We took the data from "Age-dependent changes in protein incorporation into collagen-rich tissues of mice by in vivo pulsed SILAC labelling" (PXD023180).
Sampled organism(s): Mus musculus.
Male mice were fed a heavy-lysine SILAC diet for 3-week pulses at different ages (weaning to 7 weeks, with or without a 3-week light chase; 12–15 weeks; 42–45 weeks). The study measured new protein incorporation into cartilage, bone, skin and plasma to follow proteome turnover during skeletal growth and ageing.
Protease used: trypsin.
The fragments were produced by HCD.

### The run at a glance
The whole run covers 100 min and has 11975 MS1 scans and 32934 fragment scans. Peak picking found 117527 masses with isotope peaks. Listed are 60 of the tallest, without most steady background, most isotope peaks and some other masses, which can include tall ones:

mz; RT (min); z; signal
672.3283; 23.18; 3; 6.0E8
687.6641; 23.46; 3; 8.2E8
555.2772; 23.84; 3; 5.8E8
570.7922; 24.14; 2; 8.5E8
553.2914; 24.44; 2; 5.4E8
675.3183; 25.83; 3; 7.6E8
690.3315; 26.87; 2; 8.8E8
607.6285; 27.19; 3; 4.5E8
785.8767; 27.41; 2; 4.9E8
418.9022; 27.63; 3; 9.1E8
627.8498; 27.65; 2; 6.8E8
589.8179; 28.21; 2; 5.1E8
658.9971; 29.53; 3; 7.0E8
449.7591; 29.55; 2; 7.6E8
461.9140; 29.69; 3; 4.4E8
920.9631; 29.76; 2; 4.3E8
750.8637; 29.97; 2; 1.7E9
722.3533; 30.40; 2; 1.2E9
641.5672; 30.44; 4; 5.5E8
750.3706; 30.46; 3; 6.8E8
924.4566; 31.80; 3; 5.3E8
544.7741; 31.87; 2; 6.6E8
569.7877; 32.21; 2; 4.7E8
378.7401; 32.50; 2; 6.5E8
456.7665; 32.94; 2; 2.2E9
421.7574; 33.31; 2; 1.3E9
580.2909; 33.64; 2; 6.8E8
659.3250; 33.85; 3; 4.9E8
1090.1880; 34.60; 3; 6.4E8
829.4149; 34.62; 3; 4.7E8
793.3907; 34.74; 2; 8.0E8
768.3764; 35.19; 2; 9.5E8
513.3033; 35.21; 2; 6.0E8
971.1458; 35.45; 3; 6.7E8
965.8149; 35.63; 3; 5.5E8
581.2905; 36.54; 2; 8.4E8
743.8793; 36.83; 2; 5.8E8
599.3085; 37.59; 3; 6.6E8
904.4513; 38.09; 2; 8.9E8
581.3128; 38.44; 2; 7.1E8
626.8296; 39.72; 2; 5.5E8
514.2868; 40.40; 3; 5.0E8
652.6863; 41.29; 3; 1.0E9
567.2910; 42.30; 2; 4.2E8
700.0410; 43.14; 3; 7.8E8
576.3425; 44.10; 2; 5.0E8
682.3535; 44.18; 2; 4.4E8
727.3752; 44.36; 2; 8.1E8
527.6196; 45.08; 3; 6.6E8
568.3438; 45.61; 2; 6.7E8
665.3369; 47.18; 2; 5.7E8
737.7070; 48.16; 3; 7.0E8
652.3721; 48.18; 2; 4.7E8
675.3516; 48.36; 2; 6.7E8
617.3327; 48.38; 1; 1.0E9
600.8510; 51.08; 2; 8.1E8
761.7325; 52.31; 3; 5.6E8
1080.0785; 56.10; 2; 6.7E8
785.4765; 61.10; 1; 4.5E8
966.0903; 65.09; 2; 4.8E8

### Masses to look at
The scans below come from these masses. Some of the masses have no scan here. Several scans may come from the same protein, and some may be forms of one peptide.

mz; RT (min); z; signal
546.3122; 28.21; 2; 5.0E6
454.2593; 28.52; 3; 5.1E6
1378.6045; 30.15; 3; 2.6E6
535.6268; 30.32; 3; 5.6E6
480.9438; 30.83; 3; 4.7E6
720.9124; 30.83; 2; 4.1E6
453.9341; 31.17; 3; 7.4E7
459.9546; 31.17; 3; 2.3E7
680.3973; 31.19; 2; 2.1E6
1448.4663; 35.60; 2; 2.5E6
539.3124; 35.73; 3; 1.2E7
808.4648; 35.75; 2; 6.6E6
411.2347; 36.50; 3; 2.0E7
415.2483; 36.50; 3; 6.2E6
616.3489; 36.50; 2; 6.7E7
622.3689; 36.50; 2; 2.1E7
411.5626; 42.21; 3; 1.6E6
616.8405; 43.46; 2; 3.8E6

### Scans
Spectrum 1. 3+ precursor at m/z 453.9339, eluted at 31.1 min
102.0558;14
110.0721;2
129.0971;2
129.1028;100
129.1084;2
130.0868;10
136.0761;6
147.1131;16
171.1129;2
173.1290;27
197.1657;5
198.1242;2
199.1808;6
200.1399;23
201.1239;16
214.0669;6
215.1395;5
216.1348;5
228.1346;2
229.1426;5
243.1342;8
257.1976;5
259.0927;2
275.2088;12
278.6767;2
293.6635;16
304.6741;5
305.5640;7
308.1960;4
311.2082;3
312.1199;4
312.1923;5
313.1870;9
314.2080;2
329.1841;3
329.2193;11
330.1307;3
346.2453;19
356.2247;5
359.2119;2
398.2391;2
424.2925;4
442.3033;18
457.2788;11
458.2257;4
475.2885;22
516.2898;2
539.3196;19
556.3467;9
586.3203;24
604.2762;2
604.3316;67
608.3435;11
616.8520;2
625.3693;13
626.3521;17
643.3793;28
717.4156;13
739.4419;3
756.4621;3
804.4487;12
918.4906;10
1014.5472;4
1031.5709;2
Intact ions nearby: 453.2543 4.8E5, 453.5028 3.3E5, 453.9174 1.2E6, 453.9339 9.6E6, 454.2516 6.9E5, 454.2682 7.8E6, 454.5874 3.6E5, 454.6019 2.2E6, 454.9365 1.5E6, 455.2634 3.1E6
Sequence: KSLLNSLEEAKK, probability 99%
Labelled peaks:
imm E 102.06
y1-H2O+ 129.10
y1-NH3+ 130.09
y1+ 147.11
SL-CO internal 173.13
b2-H2O+ 198.12
AK internal 200.14
SL internal 201.12
LE-CO internal 215.14
b2+ 216.13
LN internal 228.13
y4-H2O++ 229.14
LE internal 243.13
y2-H2O+ 257.20
EE internal 259.09
y2+ 275.21
b5++ 278.68
y5-H2O++ 293.66
b3-H2O+ 311.21
EEA-H2O internal 312.12
b3-NH3+ 312.19
b6-H2O++ 313.19
SLL internal 314.21
EAK internal 329.18
b3+ 329.22
EEA internal 330.13
y3+ 346.25
y6++ 359.21
b4-H2O+ 424.29
b4+ 442.30
y4-H2O+ 457.28
EEAK internal 458.23
y4+ 475.29
y9++ 516.29
b5-NH3+ 539.32
b5+ 556.35
y5-H2O+ 586.32
y5+ 604.33
b6-H2O+ 625.37
b6-NH3+ 626.35
b6+ 643.38
y6+ 717.42
b7-NH3+ 739.44
b7+ 756.46
y7+ 804.45
y8+ 918.49
b9+ 1014.55
y9+ 1031.57

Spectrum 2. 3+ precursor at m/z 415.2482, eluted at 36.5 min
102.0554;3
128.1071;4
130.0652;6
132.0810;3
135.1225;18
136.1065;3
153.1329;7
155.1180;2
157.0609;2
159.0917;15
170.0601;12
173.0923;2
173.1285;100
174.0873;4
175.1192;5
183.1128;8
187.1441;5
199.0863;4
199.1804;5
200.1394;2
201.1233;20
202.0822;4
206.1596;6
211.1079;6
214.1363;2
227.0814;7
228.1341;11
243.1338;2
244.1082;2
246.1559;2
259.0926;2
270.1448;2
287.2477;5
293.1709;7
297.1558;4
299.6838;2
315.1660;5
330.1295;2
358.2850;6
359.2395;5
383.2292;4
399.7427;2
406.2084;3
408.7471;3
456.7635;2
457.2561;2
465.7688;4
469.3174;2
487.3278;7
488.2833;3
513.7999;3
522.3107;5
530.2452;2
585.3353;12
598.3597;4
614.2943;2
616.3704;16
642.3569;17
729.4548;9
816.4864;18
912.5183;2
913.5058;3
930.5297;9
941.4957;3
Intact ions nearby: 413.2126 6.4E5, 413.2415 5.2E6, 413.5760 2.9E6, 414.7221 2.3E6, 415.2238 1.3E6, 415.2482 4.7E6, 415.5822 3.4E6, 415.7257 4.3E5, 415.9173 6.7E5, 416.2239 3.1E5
Sequence: SLLNSLEEAK(+6.02)K(+6.02), probability 99%
Labelled peaks:
imm E 102.06
y1-H2O+ 135.12
y1-NH3+ 136.11
y1+ 153.13
a2+ 173.13
NS-CO internal 174.09
b2-H2O+ 183.11
LN-CO internal 200.14
b2+ 201.12
NS internal 202.08
AK(+6.02) internal 206.16
LN internal 228.13
LE internal 243.13
EE internal 259.09
y2+ 287.25
LNS-H2O internal 297.16
y5-H2O++ 299.68
LNS internal 315.17
EEA internal 330.13
y3+ 358.29
y7-H2O++ 399.74
y7++ 408.75
y8-H2O++ 456.76
y8-NH3++ 457.26
y8++ 465.77
y4-H2O+ 469.32
y4+ 487.33
y9-NH3++ 513.80
y9++ 522.31
y5-H2O+ 598.36
y5+ 616.37
y6+ 729.45
y7+ 816.49
y8-H2O+ 912.52
y8-NH3+ 913.51
y8+ 930.53

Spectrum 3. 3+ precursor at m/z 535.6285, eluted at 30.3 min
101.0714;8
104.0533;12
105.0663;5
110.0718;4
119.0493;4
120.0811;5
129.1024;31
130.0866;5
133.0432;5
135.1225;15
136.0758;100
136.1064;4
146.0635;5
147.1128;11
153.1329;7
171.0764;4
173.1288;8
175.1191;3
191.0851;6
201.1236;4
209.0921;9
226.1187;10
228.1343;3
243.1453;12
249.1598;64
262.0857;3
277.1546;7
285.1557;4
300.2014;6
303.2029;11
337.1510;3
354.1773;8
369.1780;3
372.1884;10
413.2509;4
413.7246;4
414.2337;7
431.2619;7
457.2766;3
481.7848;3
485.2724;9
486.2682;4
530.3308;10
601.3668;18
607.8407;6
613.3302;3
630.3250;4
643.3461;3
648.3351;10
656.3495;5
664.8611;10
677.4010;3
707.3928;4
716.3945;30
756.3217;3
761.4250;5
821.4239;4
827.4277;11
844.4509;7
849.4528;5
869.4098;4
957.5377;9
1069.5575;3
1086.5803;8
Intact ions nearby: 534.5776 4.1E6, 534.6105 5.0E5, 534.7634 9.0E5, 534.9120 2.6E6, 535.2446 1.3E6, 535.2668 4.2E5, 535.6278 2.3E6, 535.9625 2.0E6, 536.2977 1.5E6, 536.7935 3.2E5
Sequence: YINKEIQN(+0.98)AVQGVK, probability 99%
Labelled peaks:
imm Q 101.07
y1-H2O+ 129.10
y1-NH3+ 130.09
imm Y 136.08
y1+ 147.11
IN internal 228.13
NK internal 243.15
a2+ 249.16
b2+ 277.15
VQG internal 285.16
y3+ 303.20
NKE-H2O internal 354.18
NKE internal 372.19
y4-H2O+ 413.25
y4-NH3+ 414.23
y4+ 431.26
INKE internal 485.27
y5+ 530.33
y6+ 601.37
y11++ 607.84
b5-H2O+ 630.33
b5+ 648.34
y12-NH3++ 656.35
y12++ 664.86
y7+ 716.39
b6+ 761.43
y8-NH3+ 827.43
y8+ 844.45
y9+ 957.54
y10-NH3+ 1069.56
y10+ 1086.58

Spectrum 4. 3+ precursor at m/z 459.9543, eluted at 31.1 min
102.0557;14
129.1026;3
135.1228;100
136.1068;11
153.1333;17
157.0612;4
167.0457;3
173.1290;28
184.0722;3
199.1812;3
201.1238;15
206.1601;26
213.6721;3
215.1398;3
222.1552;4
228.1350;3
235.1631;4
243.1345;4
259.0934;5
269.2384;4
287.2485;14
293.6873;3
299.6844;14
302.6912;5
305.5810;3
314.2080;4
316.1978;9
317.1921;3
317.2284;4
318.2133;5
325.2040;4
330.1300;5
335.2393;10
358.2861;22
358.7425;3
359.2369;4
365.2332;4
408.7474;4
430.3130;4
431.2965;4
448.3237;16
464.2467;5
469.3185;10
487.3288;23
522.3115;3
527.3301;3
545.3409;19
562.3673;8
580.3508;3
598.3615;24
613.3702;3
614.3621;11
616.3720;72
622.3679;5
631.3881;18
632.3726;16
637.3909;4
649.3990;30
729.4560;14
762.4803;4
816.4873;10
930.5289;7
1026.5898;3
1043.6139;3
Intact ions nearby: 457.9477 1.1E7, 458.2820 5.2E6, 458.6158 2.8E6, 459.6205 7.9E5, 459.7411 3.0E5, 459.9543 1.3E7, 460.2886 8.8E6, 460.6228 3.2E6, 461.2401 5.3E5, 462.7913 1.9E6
Compared with scan 2, the neutral mass is about 134.12 Da heavier. Recurring here: that scan's y3+, y4+, y5+, y6+, y7+, y7++, y8+ and y9++. Moved by the same mass: that scan's b2+ to 335.24 (b3+ here).
Sequence: K(+6.02)SLLNSLEEAK(+6.02)K(+6.02), probability 99%
Labelled peaks:
imm E 102.06
y1-H2O+ 135.12
y1-NH3+ 136.11
y1+ 153.13
SL-CO internal 173.13
SL internal 201.12
AK(+6.02) internal 206.16
LE-CO internal 215.14
b2+ 222.16
LN internal 228.14
y4-H2O++ 235.16
LE internal 243.13
EE internal 259.09
y2-H2O+ 269.24
y2+ 287.25
y5-H2O++ 299.68
SLL internal 314.21
b6-H2O++ 316.20
b3-H2O+ 317.23
b3-NH3+ 318.21
b6++ 325.20
EEA internal 330.13
b3+ 335.24
y3+ 358.29
y6++ 365.23
y7++ 408.75
b4-H2O+ 430.31
b4-NH3+ 431.30
b4+ 448.32
EEAK(+6.02) internal 464.25
y4-H2O+ 469.32
y4+ 487.33
y9++ 522.31
b5-NH3+ 545.34
b5+ 562.37
y5-H2O+ 598.36
b11++ 613.37
y5+ 616.37
y11++ 622.37
b6-H2O+ 631.39
b6-NH3+ 632.37
b6+ 649.40
y6+ 729.46
b7+ 762.48
y7+ 816.49
y8+ 930.53
y9-NH3+ 1026.59
y9+ 1043.61

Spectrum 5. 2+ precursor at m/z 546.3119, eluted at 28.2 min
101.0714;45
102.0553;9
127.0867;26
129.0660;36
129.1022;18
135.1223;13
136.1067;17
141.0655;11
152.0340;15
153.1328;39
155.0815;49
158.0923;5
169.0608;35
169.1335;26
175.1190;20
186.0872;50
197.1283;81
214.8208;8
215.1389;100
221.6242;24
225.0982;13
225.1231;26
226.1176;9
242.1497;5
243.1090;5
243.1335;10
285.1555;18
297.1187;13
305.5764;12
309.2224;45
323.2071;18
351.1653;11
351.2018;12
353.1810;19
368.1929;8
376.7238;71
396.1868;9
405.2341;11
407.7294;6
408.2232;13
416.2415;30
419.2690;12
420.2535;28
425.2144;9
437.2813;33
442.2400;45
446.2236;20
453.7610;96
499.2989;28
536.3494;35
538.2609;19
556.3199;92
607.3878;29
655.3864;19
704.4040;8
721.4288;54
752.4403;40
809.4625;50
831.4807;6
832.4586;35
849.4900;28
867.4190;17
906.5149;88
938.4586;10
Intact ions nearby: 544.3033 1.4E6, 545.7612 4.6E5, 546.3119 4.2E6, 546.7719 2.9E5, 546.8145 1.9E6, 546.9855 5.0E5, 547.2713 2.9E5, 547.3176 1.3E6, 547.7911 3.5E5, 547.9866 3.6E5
Sequence: EIQNAVQGVK(+6.02), probability 99%
Labelled peaks:
imm Q 101.07
a1+ 102.06
y1-H2O+ 135.12
y1-NH3+ 136.11
y1+ 153.13
a2+ 215.14
b2-H2O+ 225.12
b2+ 243.13
NAV internal 285.16
y3+ 309.22
b3-H2O+ 353.18
y4-H2O+ 419.27
y4-NH3+ 420.25
y4+ 437.28
y5+ 536.35
b5-H2O+ 538.26
y6+ 607.39
y7-NH3+ 704.40
y7+ 721.43
y8-NH3+ 832.46
y8+ 849.49

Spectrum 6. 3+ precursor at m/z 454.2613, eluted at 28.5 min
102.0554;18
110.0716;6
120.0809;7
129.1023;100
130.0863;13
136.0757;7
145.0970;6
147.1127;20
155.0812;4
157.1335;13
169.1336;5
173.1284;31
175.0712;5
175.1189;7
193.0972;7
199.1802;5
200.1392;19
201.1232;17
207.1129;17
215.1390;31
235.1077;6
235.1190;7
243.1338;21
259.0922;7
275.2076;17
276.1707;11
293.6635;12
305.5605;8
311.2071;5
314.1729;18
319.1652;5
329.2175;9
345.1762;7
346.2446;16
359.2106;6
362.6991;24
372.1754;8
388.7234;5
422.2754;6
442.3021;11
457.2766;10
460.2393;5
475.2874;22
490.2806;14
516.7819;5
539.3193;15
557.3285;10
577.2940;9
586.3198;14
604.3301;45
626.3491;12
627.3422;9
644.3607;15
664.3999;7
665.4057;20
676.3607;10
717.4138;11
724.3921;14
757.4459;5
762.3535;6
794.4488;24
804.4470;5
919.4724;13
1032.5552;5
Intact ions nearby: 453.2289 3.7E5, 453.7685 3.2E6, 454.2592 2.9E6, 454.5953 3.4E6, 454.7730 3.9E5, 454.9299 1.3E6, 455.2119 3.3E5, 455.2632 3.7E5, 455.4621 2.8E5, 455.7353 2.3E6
Against scan 1, the neutral mass is about 0.98 Da heavier. Recurring here: scan 1's y1+, y2+, y3+, y4+, y5+, y6+, y6++ and y7+. Shifted by that mass: scan 1's b5+ to 557.33, b6+ to 644.36, b7+ to 757.45, y8+ to 919.47, y9+ to 1032.56.
Sequence: KSLLN(+0.98)SLEEAKK, probability 99%
Labelled peaks:
imm E 102.06
y1-H2O+ 129.10
y1-NH3+ 130.09
y1+ 147.11
y2+ 275.21
y5-H2O++ 293.66
b3-H2O+ 311.21
b6-NH3++ 314.17
b3+ 329.22
y3+ 346.24
y6++ 359.21
LEE internal 372.18
b4+ 442.30
y4-H2O+ 457.28
y8++ 460.24
y4+ 475.29
y9++ 516.78
b5-H2O+ 539.32
b5+ 557.33
y5-H2O+ 586.32
y5+ 604.33
b6-H2O+ 626.35
b6+ 644.36
y6+ 717.41
b7+ 757.45
y7+ 804.45
y8+ 919.47
y9+ 1032.56

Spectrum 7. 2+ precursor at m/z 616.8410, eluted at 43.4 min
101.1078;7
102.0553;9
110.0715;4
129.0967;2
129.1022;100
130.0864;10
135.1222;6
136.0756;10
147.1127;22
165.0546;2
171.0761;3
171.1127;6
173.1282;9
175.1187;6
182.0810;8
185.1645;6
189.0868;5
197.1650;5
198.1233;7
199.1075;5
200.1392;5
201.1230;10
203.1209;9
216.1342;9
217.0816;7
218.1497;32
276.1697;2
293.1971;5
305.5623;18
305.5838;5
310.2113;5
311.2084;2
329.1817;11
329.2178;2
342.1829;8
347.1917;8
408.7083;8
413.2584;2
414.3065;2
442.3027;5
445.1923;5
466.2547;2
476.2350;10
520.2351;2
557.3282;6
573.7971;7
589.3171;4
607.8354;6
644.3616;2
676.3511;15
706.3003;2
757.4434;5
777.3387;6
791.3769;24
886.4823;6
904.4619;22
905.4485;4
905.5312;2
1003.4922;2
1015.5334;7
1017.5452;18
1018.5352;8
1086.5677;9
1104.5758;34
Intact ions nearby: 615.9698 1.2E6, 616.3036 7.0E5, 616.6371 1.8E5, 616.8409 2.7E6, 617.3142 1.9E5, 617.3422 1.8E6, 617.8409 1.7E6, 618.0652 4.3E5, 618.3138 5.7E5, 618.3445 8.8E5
Compared with scan 6, this peptide measures about 128.09 Da lighter. Shared peaks include scan 6's b3+, b4+, b5+, b6+, b7+ and y1+. Shifted by that mass: scan 6's y3+ to 218.15 (y2+ here), y4+ to 347.19 (y3+ here), y5+ to 476.24 (y4+ here), y6+ to 589.32 (y5+ here), y7+ to 676.35 (y6+ here).
Sequence: KSLLN(+0.98)SLEEAK, probability 99%
Labelled peaks:
a1+ 101.11
imm E 102.06
y1-H2O+ 129.10
y1-NH3+ 130.09
y1+ 147.11
b2-H2O+ 198.12
b2-NH3+ 199.11
y2-H2O+ 200.14
y2-NH3+ 201.12
b2+ 216.13
y2+ 218.15
b3-H2O+ 311.21
y3-H2O+ 329.18
b3+ 329.22
y3+ 347.19
a4+ 414.31
b4+ 442.30
N(+0.98)SLE internal 445.19
y4+ 476.24
b5+ 557.33
y5+ 589.32
prec-H2O++ 607.84
b6+ 644.36
y6+ 676.35
b7+ 757.44
y7+ 791.38
b8+ 886.48
y8+ 904.46
b9+ 1015.53
y9+ 1017.55
b10+ 1086.57
y10+ 1104.58

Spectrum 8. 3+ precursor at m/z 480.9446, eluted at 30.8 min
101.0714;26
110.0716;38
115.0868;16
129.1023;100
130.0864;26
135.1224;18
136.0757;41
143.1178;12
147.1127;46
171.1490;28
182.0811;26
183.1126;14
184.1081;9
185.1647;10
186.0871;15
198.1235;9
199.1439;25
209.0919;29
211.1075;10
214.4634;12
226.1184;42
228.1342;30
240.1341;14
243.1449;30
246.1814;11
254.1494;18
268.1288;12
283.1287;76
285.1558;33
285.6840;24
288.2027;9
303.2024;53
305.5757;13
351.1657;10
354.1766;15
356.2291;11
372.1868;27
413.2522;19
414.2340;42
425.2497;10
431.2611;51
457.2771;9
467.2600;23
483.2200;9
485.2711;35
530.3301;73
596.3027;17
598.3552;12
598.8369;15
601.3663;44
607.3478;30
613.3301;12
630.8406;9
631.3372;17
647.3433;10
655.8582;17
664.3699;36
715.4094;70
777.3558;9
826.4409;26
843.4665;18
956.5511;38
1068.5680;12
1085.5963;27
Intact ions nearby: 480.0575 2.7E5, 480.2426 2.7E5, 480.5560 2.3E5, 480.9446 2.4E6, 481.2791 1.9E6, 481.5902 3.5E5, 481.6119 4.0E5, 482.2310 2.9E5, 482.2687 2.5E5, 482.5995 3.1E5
Compared with scan 3, this peptide measures about 164.05 Da lighter. The peaks in common include that scan's y1+, y3+, y4+, y5+ and y6+.
Sequence: INKEIQNAVQGVK, probability 99%
Labelled peaks:
imm Q 101.07
y1-H2O+ 129.10
y1-NH3+ 130.09
y1+ 147.11
NA internal 186.09
b2-NH3+ 211.11
b2+ 228.13
NK internal 243.14
y2+ 246.18
NAV internal 285.16
y3+ 303.20
NKE-H2O internal 354.18
b3+ 356.23
NKE internal 372.19
y4-H2O+ 413.25
y4-NH3+ 414.23
y4+ 431.26
a4+ 457.28
b4-H2O+ 467.26
b4+ 485.27
y5+ 530.33
b5+ 598.36
y11-NH3++ 598.84
y6+ 601.37
y11++ 607.35
y12-NH3++ 655.86
y12++ 664.37
y7+ 715.41
y8-NH3+ 826.44
y8+ 843.47
y9+ 956.55
y10-NH3+ 1068.57
y10+ 1085.60

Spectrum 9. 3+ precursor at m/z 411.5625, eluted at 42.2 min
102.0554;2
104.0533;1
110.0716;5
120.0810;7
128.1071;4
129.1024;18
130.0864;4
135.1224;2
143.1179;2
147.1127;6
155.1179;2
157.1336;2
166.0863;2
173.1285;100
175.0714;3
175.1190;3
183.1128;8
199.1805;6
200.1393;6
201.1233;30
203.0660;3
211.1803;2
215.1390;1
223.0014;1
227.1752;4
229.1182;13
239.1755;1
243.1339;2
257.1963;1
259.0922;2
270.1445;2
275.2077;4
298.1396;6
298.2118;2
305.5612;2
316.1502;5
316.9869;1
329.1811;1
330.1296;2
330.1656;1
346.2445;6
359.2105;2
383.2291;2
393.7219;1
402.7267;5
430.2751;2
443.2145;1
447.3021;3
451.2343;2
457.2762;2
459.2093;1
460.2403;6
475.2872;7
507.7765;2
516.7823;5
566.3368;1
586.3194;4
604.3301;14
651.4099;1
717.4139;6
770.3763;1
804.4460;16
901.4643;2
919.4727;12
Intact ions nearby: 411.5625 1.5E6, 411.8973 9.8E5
Compared with scan 6, the neutral mass is about 128.10 Da lighter. Recurring here: scan 6's y4+, y5+, y6+, y6++, y7+, y8+, y8++ and y9++. Shifted by that mass: that scan's b3+ to 201.12 (b2+ here).
Sequence: SLLN(+0.98)SLEEAKK, probability 99%
Labelled peaks:
imm E 102.06
y1-H2O+ 129.10
y1-NH3+ 130.09
y1+ 147.11
a2+ 173.13
N(+0.98)S-CO internal 175.07
b2-H2O+ 183.11
LL-CO internal 199.18
AK internal 200.14
b2+ 201.12
N(+0.98)S internal 203.07
LE-CO internal 215.14
LL internal 227.18
LN(+0.98) internal 229.12
LE internal 243.13
y2-H2O+ 257.20
EE internal 259.09
y2+ 275.21
LN(+0.98)S-H2O internal 298.14
LN(+0.98)S internal 316.15
EAK internal 329.18
EEA internal 330.13
SLE internal 330.17
y3+ 346.24
y6++ 359.21
y7-H2O++ 393.72
y7++ 402.73
LEEA internal 443.21
y8-H2O++ 451.23
y4-H2O+ 457.28
SLEE internal 459.21
y8++ 460.24
y4+ 475.29
y9-H2O++ 507.78
y9++ 516.78
y5-H2O+ 586.32
y5+ 604.33
y6+ 717.41
y7+ 804.45
y8-H2O+ 901.46
y8+ 919.47

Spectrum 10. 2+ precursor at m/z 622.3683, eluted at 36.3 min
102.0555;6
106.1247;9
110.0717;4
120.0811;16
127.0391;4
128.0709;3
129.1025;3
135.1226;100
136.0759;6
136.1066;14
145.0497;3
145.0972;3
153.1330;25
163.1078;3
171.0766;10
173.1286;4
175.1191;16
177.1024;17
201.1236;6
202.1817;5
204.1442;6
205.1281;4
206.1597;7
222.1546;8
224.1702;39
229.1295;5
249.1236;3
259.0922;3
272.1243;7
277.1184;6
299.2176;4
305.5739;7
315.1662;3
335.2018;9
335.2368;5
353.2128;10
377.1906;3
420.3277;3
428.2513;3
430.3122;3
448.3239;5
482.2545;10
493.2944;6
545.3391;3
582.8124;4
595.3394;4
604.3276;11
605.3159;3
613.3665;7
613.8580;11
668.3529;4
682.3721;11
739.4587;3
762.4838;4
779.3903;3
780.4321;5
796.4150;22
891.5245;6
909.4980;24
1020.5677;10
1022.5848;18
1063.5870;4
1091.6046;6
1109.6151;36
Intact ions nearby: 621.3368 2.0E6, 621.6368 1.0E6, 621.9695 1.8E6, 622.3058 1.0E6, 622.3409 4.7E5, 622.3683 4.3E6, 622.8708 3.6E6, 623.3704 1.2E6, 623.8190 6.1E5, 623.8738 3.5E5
Against scan 4, this peptide measures about 134.12 Da lighter. Recurring here: that scan's b2+, b3+, b4+, b7+ and y1+. Moved by the same mass: scan 4's y3+ to 224.17 (y2+ here), y4+ to 353.21 (y3+ here), y5+ to 482.25 (y4+ here), y6+ to 595.34 (y5+ here), y7+ to 682.37 (y6+ here).
Sequence: K(+6.02)SLLNSLEEAK(+6.02), probability 99%
Labelled peaks:
imm E 102.06
y1-H2O+ 135.12
y1-NH3+ 136.11
y1+ 153.13
SL-CO internal 173.13
SL internal 201.12
b2-H2O+ 204.14
b2-NH3+ 205.13
y2-H2O+ 206.16
b2+ 222.15
y2+ 224.17
EE internal 259.09
LNS internal 315.17
y3-H2O+ 335.20
b3+ 335.24
y3+ 353.21
a4+ 420.33
SLLN internal 428.25
b4-H2O+ 430.31
b4+ 448.32
y4+ 482.25
b5-NH3+ 545.34
y5+ 595.34
prec-H2O++ 613.37
prec-NH3++ 613.86
y6+ 682.37
b7+ 762.48
y7-NH3+ 779.39
y7+ 796.42
b8+ 891.52
y8+ 909.50
b9+ 1020.57
y9+ 1022.58
b10+ 1091.60
y10+ 1109.62

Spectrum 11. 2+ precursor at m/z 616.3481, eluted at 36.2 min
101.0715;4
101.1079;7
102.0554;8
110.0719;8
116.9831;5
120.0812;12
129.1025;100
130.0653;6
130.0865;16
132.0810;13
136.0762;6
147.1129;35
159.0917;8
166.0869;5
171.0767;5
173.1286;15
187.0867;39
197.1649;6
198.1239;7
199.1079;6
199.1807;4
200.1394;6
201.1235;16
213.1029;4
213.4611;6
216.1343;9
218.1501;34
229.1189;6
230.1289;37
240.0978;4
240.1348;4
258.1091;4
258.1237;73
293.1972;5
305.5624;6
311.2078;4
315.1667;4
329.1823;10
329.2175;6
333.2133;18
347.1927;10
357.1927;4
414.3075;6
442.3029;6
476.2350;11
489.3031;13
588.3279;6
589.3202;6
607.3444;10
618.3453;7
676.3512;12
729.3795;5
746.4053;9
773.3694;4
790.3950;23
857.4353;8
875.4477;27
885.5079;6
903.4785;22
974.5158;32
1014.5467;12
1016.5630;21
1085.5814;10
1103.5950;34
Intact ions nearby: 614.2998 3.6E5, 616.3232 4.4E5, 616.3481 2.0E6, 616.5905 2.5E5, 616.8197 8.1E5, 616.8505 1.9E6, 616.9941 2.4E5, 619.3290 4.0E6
Against scan 7, the neutral mass is about 0.99 Da lighter. Shared peaks include scan 7's b3+, b4+, y1+, y2+, y3+, y4+, y5+ and y6+. Moved by the same mass: that scan's b8+ to 885.51, b9+ to 1014.55, b10+ to 1085.58, y7+ to 790.40, y8+ to 903.48.
Sequence: KSLLNSLEEAK, probability 99%
Labelled peaks:
a1+ 101.11
imm E 102.06
y1-H2O+ 129.10
y1-NH3+ 130.09
y1+ 147.11
b2-H2O+ 198.12
b2-NH3+ 199.11
y2-H2O+ 200.14
y2-NH3+ 201.12
b2+ 216.13
y2+ 218.15
b3-H2O+ 311.21
LNS internal 315.17
y3-H2O+ 329.18
b3+ 329.22
y3+ 347.19
a4+ 414.31
b4+ 442.30
y4+ 476.24
y5+ 589.32
prec-H2O++ 607.34
y6+ 676.35
y7-NH3+ 773.37
y7+ 790.40
b8+ 885.51
y8+ 903.48
b9+ 1014.55
y9+ 1016.56
b10+ 1085.58
y10+ 1103.60

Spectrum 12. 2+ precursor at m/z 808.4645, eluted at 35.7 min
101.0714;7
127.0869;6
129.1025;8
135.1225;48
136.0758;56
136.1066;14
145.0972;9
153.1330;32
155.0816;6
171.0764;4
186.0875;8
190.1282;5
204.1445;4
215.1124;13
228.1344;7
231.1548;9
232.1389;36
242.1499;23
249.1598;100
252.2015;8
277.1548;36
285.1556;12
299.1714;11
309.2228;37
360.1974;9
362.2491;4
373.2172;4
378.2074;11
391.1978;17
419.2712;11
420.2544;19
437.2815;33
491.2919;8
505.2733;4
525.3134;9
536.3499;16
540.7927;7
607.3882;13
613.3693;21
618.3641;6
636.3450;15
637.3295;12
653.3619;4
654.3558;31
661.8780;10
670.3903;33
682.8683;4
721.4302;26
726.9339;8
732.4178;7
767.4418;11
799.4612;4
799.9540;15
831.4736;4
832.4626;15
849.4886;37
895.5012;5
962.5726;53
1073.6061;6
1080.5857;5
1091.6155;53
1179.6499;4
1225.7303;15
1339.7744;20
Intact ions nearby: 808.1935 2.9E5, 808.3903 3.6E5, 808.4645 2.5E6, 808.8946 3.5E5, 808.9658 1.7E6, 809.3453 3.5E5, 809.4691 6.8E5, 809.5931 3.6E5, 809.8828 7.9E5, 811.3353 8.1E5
Against scan 5, this peptide measures about 524.31 Da heavier. Recurring here: scan 5's y1+, y3+, y4+, y5+, y6+, y7+ and y8+. Shifted by that mass: that scan's b2+ to 767.44 (b6+ here).
Sequence: YINK(+6.02)EIQNAVQGVK(+6.02), probability 99%
Labelled peaks:
imm Q 101.07
y1-H2O+ 135.12
imm Y 136.08
y1-NH3+ 136.11
y1+ 153.13
NA internal 186.09
IN internal 228.13
IQ internal 242.15
a2+ 249.16
y2+ 252.20
b2+ 277.15
NAV internal 285.16
AVQ internal 299.17
y3+ 309.22
NK(+6.02)E-H2O internal 360.20
INK(+6.02) internal 362.25
NK(+6.02)E internal 378.21
b3+ 391.20
y4-H2O+ 419.27
y4-NH3+ 420.25
y4+ 437.28
INK(+6.02)E internal 491.29
b8++ 505.27
b4+ 525.31
y5+ 536.35
b9++ 540.79
y6+ 607.39
y11++ 613.37
b5-H2O+ 636.35
b5-NH3+ 637.33
b5+ 654.36
y12-NH3++ 661.88
y12++ 670.39
b12++ 682.87
y7+ 721.43
y13++ 726.93
b6+ 767.44
prec-H2O++ 799.46
prec-NH3++ 799.95
y8-NH3+ 832.46
y8+ 849.49
b7+ 895.50
y9+ 962.57
y10-H2O+ 1073.61
b9+ 1080.59
y10+ 1091.62
b10+ 1179.65
y11+ 1225.73
y12+ 1339.77

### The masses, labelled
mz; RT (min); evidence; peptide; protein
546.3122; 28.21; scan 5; EIQNAVQGVK(+6.02); Clu
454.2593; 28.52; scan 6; KSLLN(+0.98)SLEEAKK; Clu
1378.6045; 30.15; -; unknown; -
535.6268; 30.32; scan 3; YINKEIQN(+0.98)AVQGVK; Clu
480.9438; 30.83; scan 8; INKEIQNAVQGVK; Clu
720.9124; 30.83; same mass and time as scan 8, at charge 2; INKEIQNAVQGVK; Clu
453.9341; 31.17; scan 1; KSLLNSLEEAKK; Clu
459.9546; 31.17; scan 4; K(+6.02)SLLNSLEEAK(+6.02)K(+6.02); Clu
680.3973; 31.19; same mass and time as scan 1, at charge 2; KSLLNSLEEAKK; Clu
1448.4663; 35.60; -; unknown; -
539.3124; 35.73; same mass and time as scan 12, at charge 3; YINK(+6.02)EIQNAVQGVK(+6.02); Clu
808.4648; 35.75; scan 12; YINK(+6.02)EIQNAVQGVK(+6.02); Clu
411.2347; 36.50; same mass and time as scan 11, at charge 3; KSLLNSLEEAK; Clu
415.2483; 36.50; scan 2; SLLNSLEEAK(+6.02)K(+6.02); Clu
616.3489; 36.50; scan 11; KSLLNSLEEAK; Clu
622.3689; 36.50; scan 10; K(+6.02)SLLNSLEEAK(+6.02); Clu
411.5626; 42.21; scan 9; SLLN(+0.98)SLEEAKK; Clu
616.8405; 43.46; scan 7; KSLLN(+0.98)SLEEAK; Clu

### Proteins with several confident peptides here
- Scans 1, 2, 3, 4, 5, 6, 7, 8, 9, 10, 11 and 12: 6 peptides of Clusterin (Clu, Q06890). These scans cover residues 40-53 and 67-78 of its 448 residues.